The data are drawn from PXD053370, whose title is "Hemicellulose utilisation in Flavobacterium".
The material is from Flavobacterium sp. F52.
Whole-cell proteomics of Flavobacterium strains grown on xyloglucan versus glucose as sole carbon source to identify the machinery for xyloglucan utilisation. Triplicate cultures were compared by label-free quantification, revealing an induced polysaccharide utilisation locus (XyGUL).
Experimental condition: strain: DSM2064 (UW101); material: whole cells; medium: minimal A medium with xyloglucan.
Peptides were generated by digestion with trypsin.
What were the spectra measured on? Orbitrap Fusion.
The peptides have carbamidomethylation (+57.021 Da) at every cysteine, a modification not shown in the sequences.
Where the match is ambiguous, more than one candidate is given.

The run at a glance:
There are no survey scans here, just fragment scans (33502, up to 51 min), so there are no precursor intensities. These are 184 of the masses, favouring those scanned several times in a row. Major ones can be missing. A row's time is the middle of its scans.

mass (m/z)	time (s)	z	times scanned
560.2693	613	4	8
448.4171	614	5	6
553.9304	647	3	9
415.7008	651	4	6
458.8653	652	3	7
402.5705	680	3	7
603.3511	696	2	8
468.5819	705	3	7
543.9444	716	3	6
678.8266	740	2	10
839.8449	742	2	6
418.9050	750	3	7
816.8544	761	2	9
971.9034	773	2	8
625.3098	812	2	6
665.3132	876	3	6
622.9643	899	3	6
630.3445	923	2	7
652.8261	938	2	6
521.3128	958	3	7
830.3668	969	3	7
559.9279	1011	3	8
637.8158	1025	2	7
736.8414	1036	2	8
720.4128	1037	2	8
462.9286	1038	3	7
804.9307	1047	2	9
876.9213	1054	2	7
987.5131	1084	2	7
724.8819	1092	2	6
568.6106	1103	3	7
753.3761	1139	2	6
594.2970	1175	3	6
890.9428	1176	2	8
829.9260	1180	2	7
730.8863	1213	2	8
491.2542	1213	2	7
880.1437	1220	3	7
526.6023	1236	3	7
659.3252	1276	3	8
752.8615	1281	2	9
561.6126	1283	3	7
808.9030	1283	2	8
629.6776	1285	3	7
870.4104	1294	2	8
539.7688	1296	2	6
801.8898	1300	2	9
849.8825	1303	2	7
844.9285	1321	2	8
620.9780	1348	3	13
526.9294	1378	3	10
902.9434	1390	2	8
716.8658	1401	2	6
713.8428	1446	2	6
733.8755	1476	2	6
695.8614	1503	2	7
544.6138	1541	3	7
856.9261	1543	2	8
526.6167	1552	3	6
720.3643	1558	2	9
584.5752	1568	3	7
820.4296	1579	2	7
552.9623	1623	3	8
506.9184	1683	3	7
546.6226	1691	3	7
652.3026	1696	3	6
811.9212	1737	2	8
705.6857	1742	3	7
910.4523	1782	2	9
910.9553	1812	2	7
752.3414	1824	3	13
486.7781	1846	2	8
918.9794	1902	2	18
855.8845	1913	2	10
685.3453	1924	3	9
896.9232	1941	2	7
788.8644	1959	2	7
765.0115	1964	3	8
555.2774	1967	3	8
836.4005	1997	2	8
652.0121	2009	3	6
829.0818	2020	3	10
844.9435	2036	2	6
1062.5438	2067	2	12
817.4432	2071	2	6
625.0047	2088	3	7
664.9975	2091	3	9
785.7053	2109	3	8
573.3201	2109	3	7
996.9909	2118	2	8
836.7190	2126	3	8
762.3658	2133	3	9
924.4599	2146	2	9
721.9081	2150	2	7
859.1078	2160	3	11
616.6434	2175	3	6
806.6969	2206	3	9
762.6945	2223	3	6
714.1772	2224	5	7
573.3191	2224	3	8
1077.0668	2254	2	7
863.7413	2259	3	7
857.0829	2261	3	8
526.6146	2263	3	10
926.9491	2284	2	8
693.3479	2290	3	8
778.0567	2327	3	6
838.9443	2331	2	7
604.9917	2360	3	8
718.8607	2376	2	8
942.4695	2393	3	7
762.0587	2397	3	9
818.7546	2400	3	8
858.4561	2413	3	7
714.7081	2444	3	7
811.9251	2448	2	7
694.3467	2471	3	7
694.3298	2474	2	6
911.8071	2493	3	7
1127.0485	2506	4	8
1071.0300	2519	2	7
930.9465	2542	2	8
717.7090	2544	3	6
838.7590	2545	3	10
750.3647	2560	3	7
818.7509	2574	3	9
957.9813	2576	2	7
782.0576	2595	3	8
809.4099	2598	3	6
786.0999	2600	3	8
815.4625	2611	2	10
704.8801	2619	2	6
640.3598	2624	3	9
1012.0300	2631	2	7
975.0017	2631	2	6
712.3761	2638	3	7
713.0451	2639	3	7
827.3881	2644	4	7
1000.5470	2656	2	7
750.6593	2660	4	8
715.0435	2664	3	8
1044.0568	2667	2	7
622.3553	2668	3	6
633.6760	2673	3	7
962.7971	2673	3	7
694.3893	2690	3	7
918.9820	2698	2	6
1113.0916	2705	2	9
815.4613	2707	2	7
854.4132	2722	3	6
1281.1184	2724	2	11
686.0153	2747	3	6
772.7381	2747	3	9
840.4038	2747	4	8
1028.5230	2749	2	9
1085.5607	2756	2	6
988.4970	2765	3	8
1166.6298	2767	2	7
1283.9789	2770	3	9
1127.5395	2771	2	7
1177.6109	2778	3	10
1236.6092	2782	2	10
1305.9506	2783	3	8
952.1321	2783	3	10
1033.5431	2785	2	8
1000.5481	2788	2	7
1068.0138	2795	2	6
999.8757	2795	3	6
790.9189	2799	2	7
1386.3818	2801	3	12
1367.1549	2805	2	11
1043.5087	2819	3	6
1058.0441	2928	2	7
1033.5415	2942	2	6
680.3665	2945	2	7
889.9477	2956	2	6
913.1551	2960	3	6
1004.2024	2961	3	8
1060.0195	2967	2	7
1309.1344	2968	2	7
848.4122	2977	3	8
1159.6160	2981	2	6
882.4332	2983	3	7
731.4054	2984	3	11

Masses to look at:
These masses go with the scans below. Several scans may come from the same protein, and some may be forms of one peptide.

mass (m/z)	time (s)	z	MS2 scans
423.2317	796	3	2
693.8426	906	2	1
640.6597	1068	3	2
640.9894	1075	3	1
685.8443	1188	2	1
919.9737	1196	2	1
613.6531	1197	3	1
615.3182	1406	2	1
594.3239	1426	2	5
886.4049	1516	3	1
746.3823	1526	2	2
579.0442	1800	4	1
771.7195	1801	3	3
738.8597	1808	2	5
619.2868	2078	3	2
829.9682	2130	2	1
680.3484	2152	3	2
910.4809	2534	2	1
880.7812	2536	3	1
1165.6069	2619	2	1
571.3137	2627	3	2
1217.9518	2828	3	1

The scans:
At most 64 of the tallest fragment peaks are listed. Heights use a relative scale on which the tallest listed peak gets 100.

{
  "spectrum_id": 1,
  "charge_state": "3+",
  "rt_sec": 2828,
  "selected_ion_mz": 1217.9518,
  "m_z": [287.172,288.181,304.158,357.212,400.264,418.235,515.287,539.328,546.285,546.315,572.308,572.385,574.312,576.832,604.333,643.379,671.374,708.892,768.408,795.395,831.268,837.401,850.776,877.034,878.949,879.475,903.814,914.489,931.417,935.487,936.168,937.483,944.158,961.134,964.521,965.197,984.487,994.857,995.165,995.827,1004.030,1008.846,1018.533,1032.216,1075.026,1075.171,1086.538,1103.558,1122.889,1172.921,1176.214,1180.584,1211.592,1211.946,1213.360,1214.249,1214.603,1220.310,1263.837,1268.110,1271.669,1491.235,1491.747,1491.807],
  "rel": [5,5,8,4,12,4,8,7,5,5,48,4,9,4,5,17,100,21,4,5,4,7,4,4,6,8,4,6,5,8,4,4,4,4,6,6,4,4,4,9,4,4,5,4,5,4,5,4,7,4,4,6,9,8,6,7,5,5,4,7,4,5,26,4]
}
Putative IDs:
* [Delta:H(2)C(2)]-IFIDGVPMDNFGSSFQINNIPINLADRVEVYK (prob. 40%)
Peaks accounted for:
708.89 y12^2+
879.48 y15^2+
1491.24 y26^2+
287.17 b2
400.26 b3
515.29 b4
572.31 b5
671.37 b6
643.38 a6
1211.95 prec-18^3+

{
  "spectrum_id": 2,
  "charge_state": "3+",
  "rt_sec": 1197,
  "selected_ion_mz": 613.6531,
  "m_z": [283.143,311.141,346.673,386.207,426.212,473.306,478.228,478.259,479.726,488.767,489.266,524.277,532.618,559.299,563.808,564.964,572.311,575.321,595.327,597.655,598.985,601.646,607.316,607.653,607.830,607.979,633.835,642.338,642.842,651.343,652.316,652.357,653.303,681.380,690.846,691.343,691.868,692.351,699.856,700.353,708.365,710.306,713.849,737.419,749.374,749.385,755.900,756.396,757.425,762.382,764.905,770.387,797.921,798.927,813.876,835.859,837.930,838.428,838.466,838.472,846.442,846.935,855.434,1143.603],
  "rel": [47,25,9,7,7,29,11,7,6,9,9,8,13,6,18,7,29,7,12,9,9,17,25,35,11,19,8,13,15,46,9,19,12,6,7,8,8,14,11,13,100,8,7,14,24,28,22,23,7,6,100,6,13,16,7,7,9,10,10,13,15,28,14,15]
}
Putative IDs:
* FYLNSAPAHTTYPTKK (prob. 99%)
From: a variant or close relative of 4-deoxy-L-threo-5-hexosulose-uronate ketol-isomerase (kduI, A0ABY0M288, Flavobacterium anhuiense)
Peaks accounted for:
473.31 y4
737.42 y6
838.47 y7
1143.60 y10
572.31 y10^2+
607.83 y11^2+
651.34 y12^2+
708.37 y13^2+
764.91 y14^2+
846.44 y15^2+
311.14 b2
846.94 b15^2+
563.81 y10-17^2+
642.34 y12-18^2+
642.84 y12-17^2+
699.86 y13-17^2+
755.90 y14-18^2+
756.40 y14-17^2+
837.93 b15-18^2+
283.14 a2
607.65 prec-18^3+
607.98 prec-17^3+
478.23 int. YLNS
700.35 y13-17^2+ M+1
838.43 b15-18^2+ M+1

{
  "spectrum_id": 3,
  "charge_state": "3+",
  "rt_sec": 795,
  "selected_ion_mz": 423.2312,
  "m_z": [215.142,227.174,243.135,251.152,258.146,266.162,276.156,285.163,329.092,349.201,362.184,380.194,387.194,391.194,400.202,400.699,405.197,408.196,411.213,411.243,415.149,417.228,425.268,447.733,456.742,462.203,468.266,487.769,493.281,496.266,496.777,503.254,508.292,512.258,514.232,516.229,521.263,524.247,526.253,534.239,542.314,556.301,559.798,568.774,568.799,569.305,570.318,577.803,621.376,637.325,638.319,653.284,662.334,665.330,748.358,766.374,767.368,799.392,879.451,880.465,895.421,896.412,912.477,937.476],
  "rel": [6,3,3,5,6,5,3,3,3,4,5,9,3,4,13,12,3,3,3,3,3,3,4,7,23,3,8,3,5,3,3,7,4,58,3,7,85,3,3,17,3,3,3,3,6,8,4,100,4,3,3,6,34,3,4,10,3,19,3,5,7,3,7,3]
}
Putative IDs:
* LIELHKEEEK (prob. 90%)
From: Ribonuclease G (NU08_1130, A0A444W3L6, Flavobacterium anhuiense)
Peaks accounted for:
276.16 y2
405.20 y3
534.24 y4
662.33 y5
799.39 y6
400.20 y6^2+
912.48 y7
456.74 y7^2+
521.26 y8^2+
577.80 y9^2+
227.17 b2
496.78 b8^2+
258.15 y2-18
516.23 y4-18
391.19 y6-18^2+
447.73 y7-18^2+
512.26 y8-18^2+
568.80 y9-18^2+
487.77 b8-18^2+
417.23 prec-18^3+
243.14 int. IE
251.15 int. LH
266.16 int. HK
362.18 int. ELH-18
380.19 int. ELH
524.25 int. HKEE
569.31 y9-18^2+ M+1

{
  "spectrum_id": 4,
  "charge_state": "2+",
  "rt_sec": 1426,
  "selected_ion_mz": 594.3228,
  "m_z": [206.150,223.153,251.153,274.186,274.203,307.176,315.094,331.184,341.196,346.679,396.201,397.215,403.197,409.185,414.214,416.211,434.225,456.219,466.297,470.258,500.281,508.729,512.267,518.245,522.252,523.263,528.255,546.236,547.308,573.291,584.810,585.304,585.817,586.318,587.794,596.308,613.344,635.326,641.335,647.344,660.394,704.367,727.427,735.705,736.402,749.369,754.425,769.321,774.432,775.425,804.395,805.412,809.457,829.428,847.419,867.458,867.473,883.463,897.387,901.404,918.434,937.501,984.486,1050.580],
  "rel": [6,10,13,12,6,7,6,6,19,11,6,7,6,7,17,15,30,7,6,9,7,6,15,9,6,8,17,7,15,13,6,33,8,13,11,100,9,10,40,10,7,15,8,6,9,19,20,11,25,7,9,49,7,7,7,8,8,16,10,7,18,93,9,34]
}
Putative IDs:
* HIYNLIETGK (prob. 99%)
From: Lipoprotein carrier protein LolA (NU08_4174, A0A444VT41, Flavobacterium anhuiense)
Peaks accounted for:
434.23 y4
547.31 y5
660.39 y6
774.43 y7
937.50 y8
1050.58 y9
251.15 b2
414.21 b3
528.26 b4
641.34 b5
754.43 b6
883.46 b7
416.21 y4-18
396.20 b3-18
736.40 b6-18
512.27 b9-18^2+
223.15 a2
613.34 a5
585.82 prec-17^2+
470.26 int. NLIE

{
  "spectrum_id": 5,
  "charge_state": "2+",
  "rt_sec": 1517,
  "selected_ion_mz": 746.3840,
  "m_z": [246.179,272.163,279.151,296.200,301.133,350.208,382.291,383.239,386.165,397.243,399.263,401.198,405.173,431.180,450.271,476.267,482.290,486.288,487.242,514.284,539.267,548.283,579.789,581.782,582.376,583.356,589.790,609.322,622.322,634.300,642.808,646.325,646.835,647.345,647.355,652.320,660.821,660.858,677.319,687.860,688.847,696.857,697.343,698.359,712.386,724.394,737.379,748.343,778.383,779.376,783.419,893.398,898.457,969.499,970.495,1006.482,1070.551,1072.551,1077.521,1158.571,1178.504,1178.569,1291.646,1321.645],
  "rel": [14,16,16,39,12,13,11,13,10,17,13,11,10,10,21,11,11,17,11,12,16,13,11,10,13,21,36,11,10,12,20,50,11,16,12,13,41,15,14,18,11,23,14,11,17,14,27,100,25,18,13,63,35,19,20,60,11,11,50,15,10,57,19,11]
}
Putative IDs:
* VTITALDTEHYTK (prob. 99%)
From: Gamma-DL-glutamyl hydrolase (pgdS, A0AAC9D2R8, Flavobacterium anhuiense)
Peaks accounted for:
548.28 y4
677.32 y5
778.38 y6
893.40 y7
1006.48 y8
1077.52 y9
539.27 y9^2+
1178.57 y10
589.79 y10^2+
1291.65 y11
646.33 y11^2+
696.86 y12^2+
486.29 b5
687.86 y12-18^2+
296.20 b3-18
397.24 b4-18
737.38 prec-18^2+
399.26 int. ITAL

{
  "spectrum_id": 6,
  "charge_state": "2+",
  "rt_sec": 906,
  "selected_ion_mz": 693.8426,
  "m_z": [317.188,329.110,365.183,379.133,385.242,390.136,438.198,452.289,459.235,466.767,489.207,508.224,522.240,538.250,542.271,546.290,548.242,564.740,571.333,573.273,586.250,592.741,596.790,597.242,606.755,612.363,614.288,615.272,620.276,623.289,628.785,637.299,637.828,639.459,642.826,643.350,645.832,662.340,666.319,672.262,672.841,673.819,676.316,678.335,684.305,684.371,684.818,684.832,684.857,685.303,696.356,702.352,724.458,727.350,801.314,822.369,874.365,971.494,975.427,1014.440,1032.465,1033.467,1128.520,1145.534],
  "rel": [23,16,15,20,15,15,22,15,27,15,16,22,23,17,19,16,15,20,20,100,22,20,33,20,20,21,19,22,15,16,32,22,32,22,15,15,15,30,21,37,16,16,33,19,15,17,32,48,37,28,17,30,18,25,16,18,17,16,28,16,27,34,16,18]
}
Putative IDs:
* LQLGTM[Oxidation]ETANHR (prob. 90%)
From: 4-deoxy-L-threo-5-hexosulose-uronate ketol-isomerase (kduI, A0ABY0M288, Flavobacterium anhuiense)
Peaks accounted for:
727.35 y6
975.43 y8
1032.47 y9
1145.53 y10
573.27 y10^2+
637.30 y11^2+
1014.44 y9-18
508.22 y9-17^2+
1128.52 y10-17
628.79 y11-17^2+
684.83 prec-18^2+
1033.47 y9 M+1

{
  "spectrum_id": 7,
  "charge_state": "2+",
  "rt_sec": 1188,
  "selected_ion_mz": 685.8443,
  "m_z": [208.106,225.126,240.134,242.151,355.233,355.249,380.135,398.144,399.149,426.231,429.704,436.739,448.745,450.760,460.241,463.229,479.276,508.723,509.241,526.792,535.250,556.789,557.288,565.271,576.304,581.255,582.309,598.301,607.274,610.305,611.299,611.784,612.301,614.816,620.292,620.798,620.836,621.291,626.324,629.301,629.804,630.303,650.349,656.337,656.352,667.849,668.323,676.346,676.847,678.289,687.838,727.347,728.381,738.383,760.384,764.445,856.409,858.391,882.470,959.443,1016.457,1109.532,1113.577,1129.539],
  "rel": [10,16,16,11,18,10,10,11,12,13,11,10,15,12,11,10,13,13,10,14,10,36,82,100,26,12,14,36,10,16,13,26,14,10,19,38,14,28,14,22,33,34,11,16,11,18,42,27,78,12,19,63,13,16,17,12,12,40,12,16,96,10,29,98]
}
Relative to scan 6, this peptide measures about 16.00 Da lighter. Shared peaks include that scan's y6. Shifted by that mass, divided by the ion's charge: that scan's y8 to 959.44, y9 to 1016.46, y10 to 1129.54, y10^2+ to 565.27, y11^2+ to 629.30.
Putative IDs:
* LQLGTMETANHR (prob. 99%)
From: 4-deoxy-L-threo-5-hexosulose-uronate ketol-isomerase (kduI, A0ABY0M288, Flavobacterium anhuiense)
Peaks accounted for:
598.30 y5
727.35 y6
858.39 y7
429.70 y7^2+
959.44 y8
1016.46 y9
508.72 y9^2+
1129.54 y10
565.27 y10^2+
629.30 y11^2+
242.15 b2
355.23 b3
620.29 y11-18^2+
620.80 y11-17^2+
225.13 b2-17
626.32 b6-18
856.41 b8-18
676.85 prec-18^2+
629.80 y11^2+ M+1
630.30 y11^2+ M+2

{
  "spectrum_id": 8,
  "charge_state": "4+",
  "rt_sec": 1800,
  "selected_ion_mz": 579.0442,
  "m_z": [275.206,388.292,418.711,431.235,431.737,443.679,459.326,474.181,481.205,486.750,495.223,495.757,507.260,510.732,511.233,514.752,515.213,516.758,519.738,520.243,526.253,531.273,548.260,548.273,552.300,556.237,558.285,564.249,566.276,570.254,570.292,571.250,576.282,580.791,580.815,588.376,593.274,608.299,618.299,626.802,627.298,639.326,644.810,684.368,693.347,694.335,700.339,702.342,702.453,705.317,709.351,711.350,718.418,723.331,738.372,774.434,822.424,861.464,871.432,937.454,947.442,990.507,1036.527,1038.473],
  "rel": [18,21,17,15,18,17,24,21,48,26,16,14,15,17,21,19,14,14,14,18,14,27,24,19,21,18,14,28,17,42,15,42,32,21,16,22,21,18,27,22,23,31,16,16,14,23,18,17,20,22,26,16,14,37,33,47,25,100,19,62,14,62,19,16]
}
Putative IDs:
* TLELHDIDVDTAESGEEALKK (prob. 90%)
Peaks accounted for:
275.21 y2
388.29 y3
459.33 y4
588.38 y5
774.43 y7
861.46 y8
431.24 y8^2+
990.51 y9
495.76 y9^2+
531.27 y10^2+
700.34 y19^3+
709.35 b6
822.42 b7
937.45 b8
1036.53 b9
576.28 b10^2+
626.80 b11^2+
486.75 y9-18^2+
481.21 int. HDID
627.30 b11^2+ M+1

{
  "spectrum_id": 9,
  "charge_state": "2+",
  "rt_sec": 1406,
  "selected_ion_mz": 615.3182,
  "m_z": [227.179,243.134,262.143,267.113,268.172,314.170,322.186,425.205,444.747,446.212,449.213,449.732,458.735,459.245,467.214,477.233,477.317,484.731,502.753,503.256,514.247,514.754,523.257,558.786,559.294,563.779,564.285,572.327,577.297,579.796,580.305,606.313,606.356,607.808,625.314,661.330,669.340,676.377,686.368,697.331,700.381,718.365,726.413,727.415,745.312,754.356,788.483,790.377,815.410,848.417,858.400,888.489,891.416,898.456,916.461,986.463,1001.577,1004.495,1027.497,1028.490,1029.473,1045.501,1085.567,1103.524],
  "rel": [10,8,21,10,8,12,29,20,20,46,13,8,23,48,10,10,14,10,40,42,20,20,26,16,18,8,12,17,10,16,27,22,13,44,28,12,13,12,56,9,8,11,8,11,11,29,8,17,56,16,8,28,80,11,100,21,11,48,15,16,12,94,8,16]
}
Putative IDs:
* ALETENLHFR (prob. 99%)
Peaks accounted for:
322.19 y2
459.25 y3
572.33 y4
686.37 y5
815.41 y6
916.46 y7
458.74 y7^2+
1045.50 y8
523.26 y8^2+
579.80 y9^2+
314.17 b3
669.34 y5-17
898.46 y7-18
449.73 y7-18^2+
1027.50 y8-18
514.25 y8-18^2+
754.36 b7-17
891.42 b8-17
446.21 b8-17^2+
606.31 prec-18^2+
243.13 int. LE
514.75 y8-18^2+ M+1
Another precursor seems to contribute: LIIHESIYDK (2+, m/z 615.84): b4 477.32, b5 606.36, y5 625.31, y8 1004.50

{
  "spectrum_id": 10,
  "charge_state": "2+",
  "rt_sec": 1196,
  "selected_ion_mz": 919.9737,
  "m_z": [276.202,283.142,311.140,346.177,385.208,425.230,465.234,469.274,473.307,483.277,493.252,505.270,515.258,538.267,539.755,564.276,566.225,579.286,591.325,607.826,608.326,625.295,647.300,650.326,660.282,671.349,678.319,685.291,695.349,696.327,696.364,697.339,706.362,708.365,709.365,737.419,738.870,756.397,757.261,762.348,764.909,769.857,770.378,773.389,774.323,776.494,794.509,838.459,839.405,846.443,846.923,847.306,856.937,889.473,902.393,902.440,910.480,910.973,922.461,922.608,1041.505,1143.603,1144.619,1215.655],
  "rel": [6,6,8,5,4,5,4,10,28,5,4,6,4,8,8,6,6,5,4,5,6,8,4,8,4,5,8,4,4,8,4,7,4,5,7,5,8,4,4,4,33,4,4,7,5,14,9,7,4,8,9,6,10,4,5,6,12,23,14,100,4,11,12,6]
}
Same neutral mass as scan 2, at another charge and at about the same time. The peaks in common include that scan's y4, y6, y7, y10, y11^2+, y13^2+, y14^2+ and y15^2+.
Putative IDs:
* FYLNSAPAHTTYPTKK (prob. 99%)
From: a variant or close relative of 4-deoxy-L-threo-5-hexosulose-uronate ketol-isomerase (kduI, A0ABY0M288, Flavobacterium anhuiense)
Peaks accounted for:
473.31 y4
737.42 y6
838.46 y7
1143.60 y10
607.83 y11^2+
708.37 y13^2+
764.91 y14^2+
846.44 y15^2+
311.14 b2
538.27 b4
625.30 b5
696.33 b6
846.92 b15^2+
756.40 y14-17^2+
678.32 b6-18
283.14 a2
910.97 prec-18^2+
608.33 y11^2+ M+1

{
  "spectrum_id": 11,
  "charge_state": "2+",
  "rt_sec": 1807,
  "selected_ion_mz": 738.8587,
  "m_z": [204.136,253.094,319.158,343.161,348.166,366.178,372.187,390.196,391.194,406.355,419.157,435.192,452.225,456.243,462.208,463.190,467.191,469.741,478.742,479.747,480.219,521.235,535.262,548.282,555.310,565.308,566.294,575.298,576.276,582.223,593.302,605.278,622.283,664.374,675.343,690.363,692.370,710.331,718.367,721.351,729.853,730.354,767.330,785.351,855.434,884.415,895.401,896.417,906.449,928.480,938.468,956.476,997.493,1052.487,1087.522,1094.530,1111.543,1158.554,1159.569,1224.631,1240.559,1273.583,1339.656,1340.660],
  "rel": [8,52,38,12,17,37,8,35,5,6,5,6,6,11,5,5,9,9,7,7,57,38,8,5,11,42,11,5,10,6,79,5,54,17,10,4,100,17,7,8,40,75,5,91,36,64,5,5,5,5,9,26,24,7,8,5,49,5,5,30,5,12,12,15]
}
Putative IDs:
* HDLNLVYTMADGK (prob. 99%)
Peaks accounted for:
204.14 y2
319.16 y3
390.20 y4
521.24 y5
622.28 y6
785.35 y7
884.42 y8
997.49 y9
1111.54 y10
1224.63 y11
1339.66 y12
253.09 b2
366.18 b3
480.22 b4
593.30 b5
692.37 b6
855.43 b7
956.48 b8
478.74 b8^2+
1087.52 b9
1158.55 b10
1273.58 b11
372.19 y4-18
767.33 y7-18
1094.53 y10-17
348.17 b3-18
462.21 b4-18
463.19 b4-17
575.30 b5-18
576.28 b5-17
675.34 b6-17
938.47 b8-18
469.74 b8-18^2+
535.26 b9-18^2+
452.23 a4
565.31 a5
664.37 a6
928.48 a8
729.85 prec-18^2+
730.35 prec-17^2+
343.16 int. DLN
419.16 int. TMAD
456.24 int. DLNL
467.19 int. YTMA
1340.66 y12 M+1

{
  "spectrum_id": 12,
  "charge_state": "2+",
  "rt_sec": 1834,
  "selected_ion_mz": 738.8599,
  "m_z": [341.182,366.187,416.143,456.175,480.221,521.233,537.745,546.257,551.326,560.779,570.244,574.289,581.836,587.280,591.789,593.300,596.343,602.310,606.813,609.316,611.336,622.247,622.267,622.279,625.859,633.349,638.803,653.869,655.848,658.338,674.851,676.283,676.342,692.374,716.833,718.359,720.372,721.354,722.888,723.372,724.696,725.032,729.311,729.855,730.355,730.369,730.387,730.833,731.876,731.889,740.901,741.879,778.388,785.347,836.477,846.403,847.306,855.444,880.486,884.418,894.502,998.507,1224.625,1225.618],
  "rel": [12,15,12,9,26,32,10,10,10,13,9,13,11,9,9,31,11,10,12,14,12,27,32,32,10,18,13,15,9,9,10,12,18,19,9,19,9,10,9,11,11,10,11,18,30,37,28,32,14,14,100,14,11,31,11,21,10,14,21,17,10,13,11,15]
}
Same precursor as scan 11 and at about the same time. Recurring here: scan 11's b5, b6, b7, y5, y6, y7, y8 and y11.
Putative IDs:
* HDLNLVYTMADGK (prob. 99%)
Peaks accounted for:
521.23 y5
622.28 y6
785.35 y7
884.42 y8
1224.63 y11
480.22 b4
593.30 b5
692.37 b6
855.44 b7
729.86 prec-18^2+
730.36 prec-17^2+
1225.62 y11 M+1

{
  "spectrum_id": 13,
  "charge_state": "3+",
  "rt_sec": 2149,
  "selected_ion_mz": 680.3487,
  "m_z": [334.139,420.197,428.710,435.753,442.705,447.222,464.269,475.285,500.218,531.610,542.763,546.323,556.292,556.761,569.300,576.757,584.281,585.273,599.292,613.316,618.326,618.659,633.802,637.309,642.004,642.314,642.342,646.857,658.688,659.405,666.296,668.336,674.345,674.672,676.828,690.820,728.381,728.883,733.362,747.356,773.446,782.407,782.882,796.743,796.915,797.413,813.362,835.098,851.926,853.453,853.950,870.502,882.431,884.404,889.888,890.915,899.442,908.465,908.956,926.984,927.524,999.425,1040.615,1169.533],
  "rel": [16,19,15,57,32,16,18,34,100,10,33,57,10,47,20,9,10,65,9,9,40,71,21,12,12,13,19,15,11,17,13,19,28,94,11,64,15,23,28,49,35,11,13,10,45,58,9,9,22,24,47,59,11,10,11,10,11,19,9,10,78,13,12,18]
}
Putative IDs:
* DAFLHYHDLGPNLASQLK (prob. 99%)
From: Ribonuclease G (NU08_1130, A0A444W3L6, Flavobacterium anhuiense)
Peaks accounted for:
475.29 y4
546.32 y5
659.41 y6
773.45 y7
870.50 y8
435.75 y8^2+
927.52 y9
464.27 y9^2+
1040.62 y10
646.86 y12^2+
728.38 y13^2+
796.92 y14^2+
853.45 y15^2+
569.30 y15^3+
926.98 y16^2+
618.33 y16^3+
642.00 y17^3+
334.14 b3
447.22 b4
584.28 b5
747.36 b6
884.40 b7
442.71 b7^2+
999.43 b8
500.22 b8^2+
556.76 b9^2+
1169.53 b10
585.27 b10^2+
633.80 b11^2+
690.82 b12^2+
782.88 b14^2+
674.35 prec-18^3+
674.67 prec-17^3+
618.66 y16^3+ M+1
642.34 y17^3+ M+1
728.88 y13^2+ M+1
797.41 y14^2+ M+1
853.95 y15^2+ M+1

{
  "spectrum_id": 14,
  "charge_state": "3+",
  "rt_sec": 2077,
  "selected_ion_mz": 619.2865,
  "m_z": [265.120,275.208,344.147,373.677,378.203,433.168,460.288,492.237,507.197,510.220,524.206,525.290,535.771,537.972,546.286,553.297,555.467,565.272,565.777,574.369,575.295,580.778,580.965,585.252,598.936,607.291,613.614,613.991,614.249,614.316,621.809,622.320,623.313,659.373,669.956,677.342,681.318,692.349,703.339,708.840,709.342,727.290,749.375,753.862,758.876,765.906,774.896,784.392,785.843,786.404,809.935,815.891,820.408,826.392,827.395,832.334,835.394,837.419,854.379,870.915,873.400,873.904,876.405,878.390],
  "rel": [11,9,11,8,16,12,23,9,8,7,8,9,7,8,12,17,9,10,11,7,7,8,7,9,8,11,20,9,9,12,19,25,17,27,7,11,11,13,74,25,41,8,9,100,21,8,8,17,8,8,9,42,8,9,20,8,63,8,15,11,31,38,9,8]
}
Putative IDs:
* DAYTYLEYHFYDKK (prob. 99%)
From: Ribonuclease G (NU08_1130, A0A444W3L6, Flavobacterium anhuiense)
Peaks accounted for:
275.21 y2
553.30 y4
837.42 y6
565.27 y8^2+
621.81 y9^2+
703.34 y10^2+
753.86 y11^2+
835.39 y12^2+
870.92 y13^2+
614.25 b5
820.41 y6-17
492.24 y7-17^2+
826.39 y12-18^2+
433.17 b4-18
613.61 prec-17^3+
378.20 int. TYL
565.78 y8^2+ M+1

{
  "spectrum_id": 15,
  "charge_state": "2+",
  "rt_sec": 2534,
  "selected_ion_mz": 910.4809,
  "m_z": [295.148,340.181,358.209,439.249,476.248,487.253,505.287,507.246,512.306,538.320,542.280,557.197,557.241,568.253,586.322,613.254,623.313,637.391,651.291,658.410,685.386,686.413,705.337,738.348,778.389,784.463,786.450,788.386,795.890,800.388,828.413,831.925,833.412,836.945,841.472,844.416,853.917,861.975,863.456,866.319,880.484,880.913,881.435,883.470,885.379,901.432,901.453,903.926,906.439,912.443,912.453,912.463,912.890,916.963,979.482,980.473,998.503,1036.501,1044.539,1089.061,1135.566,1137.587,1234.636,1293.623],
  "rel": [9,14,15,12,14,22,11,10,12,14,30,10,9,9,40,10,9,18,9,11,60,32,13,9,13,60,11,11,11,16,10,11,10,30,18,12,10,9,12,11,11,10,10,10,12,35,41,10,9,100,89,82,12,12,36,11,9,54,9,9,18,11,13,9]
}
Putative IDs:
* FPIEVVVGPEFVTGSSR (prob. 99%)
From: N-acetylmuramic acid 6-phosphate etherase (murQ_1, A0AAC9GGH4, Flavobacterium anhuiense)
Peaks accounted for:
507.25 y5
979.48 y9
1036.50 y10
1135.57 y11
1234.64 y12
836.95 y16^2+
358.21 b3
487.25 b4
586.32 b5
685.39 b6
784.46 b7
841.47 b8
439.25 int. PIEV
538.32 int. PIEVV
637.39 int. PIEVVV

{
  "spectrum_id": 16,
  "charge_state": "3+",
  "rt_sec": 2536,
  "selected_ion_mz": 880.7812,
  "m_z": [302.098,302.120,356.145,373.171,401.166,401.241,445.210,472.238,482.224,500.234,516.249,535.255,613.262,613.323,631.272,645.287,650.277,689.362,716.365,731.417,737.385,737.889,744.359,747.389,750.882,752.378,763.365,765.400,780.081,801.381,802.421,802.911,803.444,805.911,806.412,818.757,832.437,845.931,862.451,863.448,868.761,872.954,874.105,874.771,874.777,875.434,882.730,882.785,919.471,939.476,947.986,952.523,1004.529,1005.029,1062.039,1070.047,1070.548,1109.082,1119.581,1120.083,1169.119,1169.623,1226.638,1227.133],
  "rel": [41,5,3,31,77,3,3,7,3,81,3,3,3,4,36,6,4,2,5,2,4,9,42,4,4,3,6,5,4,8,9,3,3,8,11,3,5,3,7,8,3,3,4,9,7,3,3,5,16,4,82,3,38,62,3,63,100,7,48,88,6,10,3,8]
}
Putative IDs: no confident match
Some peaks fit a peptide that may have been co-isolated: DADVVMLGNLHPLVQSSVLDQMEK (3+, m/z 880.11): b3 302.10, b4 401.17, b5 500.23, y4 535.26, b6 631.27, y5 650.28, b7 744.36, y6 763.37, b8 801.38

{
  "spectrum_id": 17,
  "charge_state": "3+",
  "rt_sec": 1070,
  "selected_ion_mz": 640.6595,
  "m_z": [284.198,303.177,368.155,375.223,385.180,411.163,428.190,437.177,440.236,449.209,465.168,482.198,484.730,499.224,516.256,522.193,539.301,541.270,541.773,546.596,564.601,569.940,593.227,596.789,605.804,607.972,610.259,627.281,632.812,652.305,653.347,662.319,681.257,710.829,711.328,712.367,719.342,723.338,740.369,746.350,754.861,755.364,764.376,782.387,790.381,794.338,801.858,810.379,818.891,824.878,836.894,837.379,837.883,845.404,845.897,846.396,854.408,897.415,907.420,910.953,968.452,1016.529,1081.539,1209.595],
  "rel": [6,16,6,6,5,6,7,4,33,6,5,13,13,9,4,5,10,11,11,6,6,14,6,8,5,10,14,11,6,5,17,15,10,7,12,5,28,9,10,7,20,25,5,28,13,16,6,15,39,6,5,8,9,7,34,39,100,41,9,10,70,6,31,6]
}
Putative IDs:
* VIAGAANNQLADENVHGAR (prob. 99%)
From: Leucine dehydrogenase (NU08_2422, A0A444VXV8, Flavobacterium anhuiense)
Peaks accounted for:
303.18 y3
440.24 y4
539.30 y5
653.35 y6
782.39 y7
897.42 y8
449.21 y8^2+
968.45 y9
484.73 y9^2+
1081.54 y10
541.27 y10^2+
1209.60 y11
662.32 y12^2+
719.34 y13^2+
754.86 y14^2+
790.38 y15^2+
818.89 y16^2+
854.41 y17^2+
569.94 y17^3+
910.95 y18^2+
284.20 b3
764.38 y7-18
596.79 y11-17^2+
710.83 y13-17^2+
746.35 y14-17^2+
810.38 y16-17^2+
845.40 y17-18^2+
845.90 y17-17^2+
428.19 int. ANNQ
541.77 y10^2+ M+1
755.36 y14^2+ M+1
846.40 y17-17^2+ M+1
Another precursor seems to contribute: HQDANDIIIDK (2+, m/z 641.32): y3 375.22, b6 681.26, b7 794.34, b8 907.42, y9 1016.53

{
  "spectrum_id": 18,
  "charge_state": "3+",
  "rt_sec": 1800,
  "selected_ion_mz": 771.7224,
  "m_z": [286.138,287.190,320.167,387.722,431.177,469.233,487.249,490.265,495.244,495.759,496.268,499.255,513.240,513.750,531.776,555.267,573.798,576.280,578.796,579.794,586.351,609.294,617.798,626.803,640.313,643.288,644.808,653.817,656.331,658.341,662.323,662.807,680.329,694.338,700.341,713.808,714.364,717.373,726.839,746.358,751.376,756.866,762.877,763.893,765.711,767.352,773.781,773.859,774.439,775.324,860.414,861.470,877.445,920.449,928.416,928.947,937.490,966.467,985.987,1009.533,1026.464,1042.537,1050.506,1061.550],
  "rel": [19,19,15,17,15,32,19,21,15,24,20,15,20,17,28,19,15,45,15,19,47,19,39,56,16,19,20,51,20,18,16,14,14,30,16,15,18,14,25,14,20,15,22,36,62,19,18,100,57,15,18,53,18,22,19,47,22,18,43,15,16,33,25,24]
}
Same neutral mass as scan 8, at another charge and at about the same time. Shared peaks include that scan's b10^2+, b11^2+, y7, y8, y9^2+ and y19^3+.
Putative IDs:
* TLELHDIDVDTAESGEEALKK (prob. 90%)
Peaks accounted for:
774.44 y7
387.72 y7^2+
861.47 y8
495.76 y9^2+
1061.55 y10
746.36 y14^2+
860.41 y16^2+
928.95 y17^2+
700.34 y19^3+
469.23 b8^2+
576.28 b10^2+
626.80 b11^2+
662.32 b12^2+
726.84 b13^2+
487.25 y9-17^2+
680.33 y13-17^2+
617.80 b11-18^2+
765.71 prec-18^3+
431.18 int. DVDT

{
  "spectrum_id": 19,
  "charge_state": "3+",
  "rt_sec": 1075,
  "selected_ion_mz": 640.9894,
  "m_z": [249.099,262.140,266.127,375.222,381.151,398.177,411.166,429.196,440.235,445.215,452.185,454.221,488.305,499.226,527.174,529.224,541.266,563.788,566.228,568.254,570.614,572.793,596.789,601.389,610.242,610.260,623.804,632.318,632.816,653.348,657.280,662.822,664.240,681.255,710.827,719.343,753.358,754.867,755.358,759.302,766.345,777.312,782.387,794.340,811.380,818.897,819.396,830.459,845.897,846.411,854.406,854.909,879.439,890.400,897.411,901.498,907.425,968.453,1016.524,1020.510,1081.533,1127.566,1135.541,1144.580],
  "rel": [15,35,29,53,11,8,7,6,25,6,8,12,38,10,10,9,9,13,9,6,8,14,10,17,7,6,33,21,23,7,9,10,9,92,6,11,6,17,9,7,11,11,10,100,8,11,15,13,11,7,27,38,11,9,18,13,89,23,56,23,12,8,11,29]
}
Putative IDs:
* VIAGAANNQLADENVHGAR isolated at M+1 (prob. 30%)
* VIAGAANN[Deamidated]QLADENVHGAR (prob. 25%)
* VIAGAANNQ[Deamidated]LADENVHGAR (prob. 10%)
* VIAGAAN[Deamidated]NQLADENVHGAR (prob. 5%)
From: Leucine dehydrogenase (NU08_2422, A0A444VXV8, Flavobacterium anhuiense), if the peptide is right
Peaks accounted for under the best match:
440.24 y4
653.35 y6
782.39 y7
897.41 y8
968.45 y9
1081.53 y10
541.27 y10^2+
719.34 y13^2+
754.87 y14^2+
818.90 y16^2+
854.41 y17^2+
596.79 y11-17^2+
710.83 y13-17^2+
845.90 y17-17^2+
819.40 y16^2+ M+1
854.91 y17^2+ M+1

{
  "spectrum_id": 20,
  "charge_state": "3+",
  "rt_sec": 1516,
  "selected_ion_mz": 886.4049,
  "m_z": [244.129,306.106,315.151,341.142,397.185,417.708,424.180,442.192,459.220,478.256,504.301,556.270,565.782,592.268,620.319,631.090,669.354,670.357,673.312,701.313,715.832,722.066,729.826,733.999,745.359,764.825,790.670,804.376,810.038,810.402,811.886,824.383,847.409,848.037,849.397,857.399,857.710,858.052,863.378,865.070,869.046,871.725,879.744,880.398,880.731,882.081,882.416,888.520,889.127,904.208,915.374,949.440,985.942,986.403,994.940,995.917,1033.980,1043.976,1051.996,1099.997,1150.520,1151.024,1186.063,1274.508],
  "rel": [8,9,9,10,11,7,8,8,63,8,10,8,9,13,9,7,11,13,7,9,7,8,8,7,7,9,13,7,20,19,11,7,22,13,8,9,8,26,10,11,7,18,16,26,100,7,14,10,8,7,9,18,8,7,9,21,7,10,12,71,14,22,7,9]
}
Putative IDs:
* NDKTPLPSFEESEYADNTDSNKR (prob. 90%)
Peaks accounted for:
417.71 y7^2+
949.44 y8
592.27 y10^2+
764.83 y13^2+
994.94 y17^2+
1100.00 y19^2+
1150.52 y20^2+
459.22 b4
556.27 b5
669.35 b6
673.31 b12^2+
986.40 y17-17^2+
341.14 b3-17
442.19 b4-17
880.40 prec-18^3+
880.73 prec-17^3+
244.13 int. DK
1151.02 y20^2+ M+1

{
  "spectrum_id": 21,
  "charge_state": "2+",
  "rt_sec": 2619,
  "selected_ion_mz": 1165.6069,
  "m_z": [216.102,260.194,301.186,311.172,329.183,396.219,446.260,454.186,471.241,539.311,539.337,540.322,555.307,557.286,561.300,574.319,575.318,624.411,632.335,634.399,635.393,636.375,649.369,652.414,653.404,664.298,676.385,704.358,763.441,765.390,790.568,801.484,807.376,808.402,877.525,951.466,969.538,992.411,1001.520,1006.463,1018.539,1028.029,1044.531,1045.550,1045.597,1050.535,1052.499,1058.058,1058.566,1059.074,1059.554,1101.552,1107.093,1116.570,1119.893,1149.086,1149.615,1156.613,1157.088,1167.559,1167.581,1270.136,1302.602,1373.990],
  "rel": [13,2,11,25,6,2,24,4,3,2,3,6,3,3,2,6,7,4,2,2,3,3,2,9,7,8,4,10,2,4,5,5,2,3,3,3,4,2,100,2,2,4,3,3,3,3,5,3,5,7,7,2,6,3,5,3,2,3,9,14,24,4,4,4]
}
Putative IDs:
* NTIPIIDNYEELDLLQGEIK (prob. 90%)
Peaks accounted for:
260.19 y2
446.26 y4
574.32 y5
1001.52 y17^2+
1058.06 y18^2+
216.10 b2
329.18 b3
539.31 b5
652.41 b6
1044.53 b9
1302.60 b11
557.29 y5-17
311.17 b3-18
634.40 b6-18
301.19 a3
1156.61 prec-18^2+
1157.09 prec-17^2+
471.24 int. ELDL
1058.57 y18^2+ M+1
1059.07 y18^2+ M+2

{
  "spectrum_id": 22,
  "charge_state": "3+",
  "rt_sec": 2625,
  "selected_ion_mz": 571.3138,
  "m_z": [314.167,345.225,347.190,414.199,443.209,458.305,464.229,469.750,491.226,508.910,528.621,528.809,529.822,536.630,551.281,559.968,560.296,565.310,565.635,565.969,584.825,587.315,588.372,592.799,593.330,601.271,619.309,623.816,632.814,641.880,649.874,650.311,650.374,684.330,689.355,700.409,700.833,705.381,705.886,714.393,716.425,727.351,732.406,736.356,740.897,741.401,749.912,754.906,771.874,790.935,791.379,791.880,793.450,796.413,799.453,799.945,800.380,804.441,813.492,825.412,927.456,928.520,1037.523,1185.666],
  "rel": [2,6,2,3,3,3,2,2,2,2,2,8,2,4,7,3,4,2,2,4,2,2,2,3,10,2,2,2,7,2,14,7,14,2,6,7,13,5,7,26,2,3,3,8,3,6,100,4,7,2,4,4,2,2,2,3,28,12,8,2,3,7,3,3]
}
Putative IDs:
* NVAELEKDLQNLLGR (prob. 99%)
From: Ribonuclease G (NU08_1130, A0A444W3L6, Flavobacterium anhuiense)
Peaks accounted for:
345.23 y3
458.31 y4
700.41 y6
813.49 y7
928.52 y8
528.81 y9^2+
1185.67 y10
593.33 y10^2+
649.87 y11^2+
714.39 y12^2+
749.91 y13^2+
799.45 y14^2+
414.20 b4
740.90 b13^2+
584.83 y10-17^2+
705.38 y12-18^2+
705.89 y12-17^2+
741.40 y13-17^2+
790.94 y14-17^2+
619.31 b11-17^2+
565.31 prec-18^3+
565.64 prec-17^3+
565.97 prec-17^3+ M+1
650.37 y11^2+ M+1

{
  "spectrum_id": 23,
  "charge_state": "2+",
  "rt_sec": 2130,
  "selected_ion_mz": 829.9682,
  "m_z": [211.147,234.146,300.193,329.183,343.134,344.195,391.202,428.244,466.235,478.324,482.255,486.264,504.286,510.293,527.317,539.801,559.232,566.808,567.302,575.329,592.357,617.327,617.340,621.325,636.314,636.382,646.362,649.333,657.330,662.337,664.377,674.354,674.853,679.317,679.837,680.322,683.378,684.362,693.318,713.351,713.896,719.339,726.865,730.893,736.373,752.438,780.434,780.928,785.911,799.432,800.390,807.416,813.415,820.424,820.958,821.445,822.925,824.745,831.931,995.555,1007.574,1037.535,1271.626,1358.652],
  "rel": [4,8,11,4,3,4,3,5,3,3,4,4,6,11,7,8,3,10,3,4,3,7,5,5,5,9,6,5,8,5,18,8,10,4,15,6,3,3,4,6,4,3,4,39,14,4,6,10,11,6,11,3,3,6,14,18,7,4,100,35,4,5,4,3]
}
Putative IDs:
* VVLNTHPFVAAYLSK (prob. 99%)
From: Ribonuclease G (NU08_1130, A0A444W3L6, Flavobacterium anhuiense)
Peaks accounted for:
234.15 y2
510.29 y4
995.56 y9
566.81 y10^2+
617.34 y11^2+
674.35 y12^2+
730.89 y13^2+
780.43 y14^2+
527.32 b5
664.38 b6
1007.57 b9
504.29 b9^2+
539.80 b10^2+
575.33 b11^2+
646.36 b6-18
636.38 a6
820.96 prec-18^2+
821.45 prec-17^2+
329.18 int. LNT
344.20 int. PFV
649.33 int. PFVAAY
674.85 y12^2+ M+1

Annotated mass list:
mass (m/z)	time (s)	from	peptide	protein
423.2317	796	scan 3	LIELHKEEEK	Ribonuclease G (A0A444W3L6)
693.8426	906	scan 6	LQLGTM[Oxidation]ETANHR	kduI
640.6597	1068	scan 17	VIAGAANNQLADENVHGAR	Leucine dehydrogenase (A0A444VXV8)
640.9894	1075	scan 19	VIAGAANNQLADENVHGAR isolated at M+1 (only a guess)	Leucine dehydrogenase (A0A444VXV8), if the peptide is right
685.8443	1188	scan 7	LQLGTMETANHR	kduI
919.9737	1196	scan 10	FYLNSAPAHTTYPTKK	a variant or close relative of kduI
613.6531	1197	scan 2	FYLNSAPAHTTYPTKK	a variant or close relative of kduI
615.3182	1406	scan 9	ALETENLHFR	-
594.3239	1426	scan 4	HIYNLIETGK	Lipoprotein carrier protein LolA (A0A444VT41)
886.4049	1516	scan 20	NDKTPLPSFEESEYADNTDSNKR	-
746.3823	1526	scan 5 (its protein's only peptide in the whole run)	VTITALDTEHYTK	pgdS (rests on one peptide)
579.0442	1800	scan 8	TLELHDIDVDTAESGEEALKK	-
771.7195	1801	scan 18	TLELHDIDVDTAESGEEALKK	-
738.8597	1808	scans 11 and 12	HDLNLVYTMADGK	-
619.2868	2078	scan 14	DAYTYLEYHFYDKK	Ribonuclease G (A0A444W3L6)
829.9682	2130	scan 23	VVLNTHPFVAAYLSK	Ribonuclease G (A0A444W3L6)
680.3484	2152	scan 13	DAFLHYHDLGPNLASQLK	Ribonuclease G (A0A444W3L6)
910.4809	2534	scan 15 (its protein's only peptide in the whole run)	FPIEVVVGPEFVTGSSR	N-acetylmuramic acid 6-phosphate etherase (A0AAC9GGH4) (rests on one peptide)
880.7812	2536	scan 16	unassigned	-
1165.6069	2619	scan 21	NTIPIIDNYEELDLLQGEIK	-
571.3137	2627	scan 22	NVAELEKDLQNLLGR	Ribonuclease G (A0A444W3L6)
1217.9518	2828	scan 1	[Delta:H(2)C(2)]-IFIDGVPMDNFGSSFQINNIPINLADRVEVYK (only a guess)	-

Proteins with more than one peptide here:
- Scans 2, 6, 7 and 10: 2 peptides of 4-deoxy-L-threo-5-hexosulose-uronate ketol-isomerase (kduI, A0ABY0M288, Flavobacterium anhuiense) or of its close relatives.
- Scans 3, 13, 14, 22 and 23: 5 peptides of Ribonuclease G (NU08_1130, A0A444W3L6, Flavobacterium anhuiense). These scans cover residues 24-33, 65-82, 197-211, 458-472 and 495-508 of its 514 residues.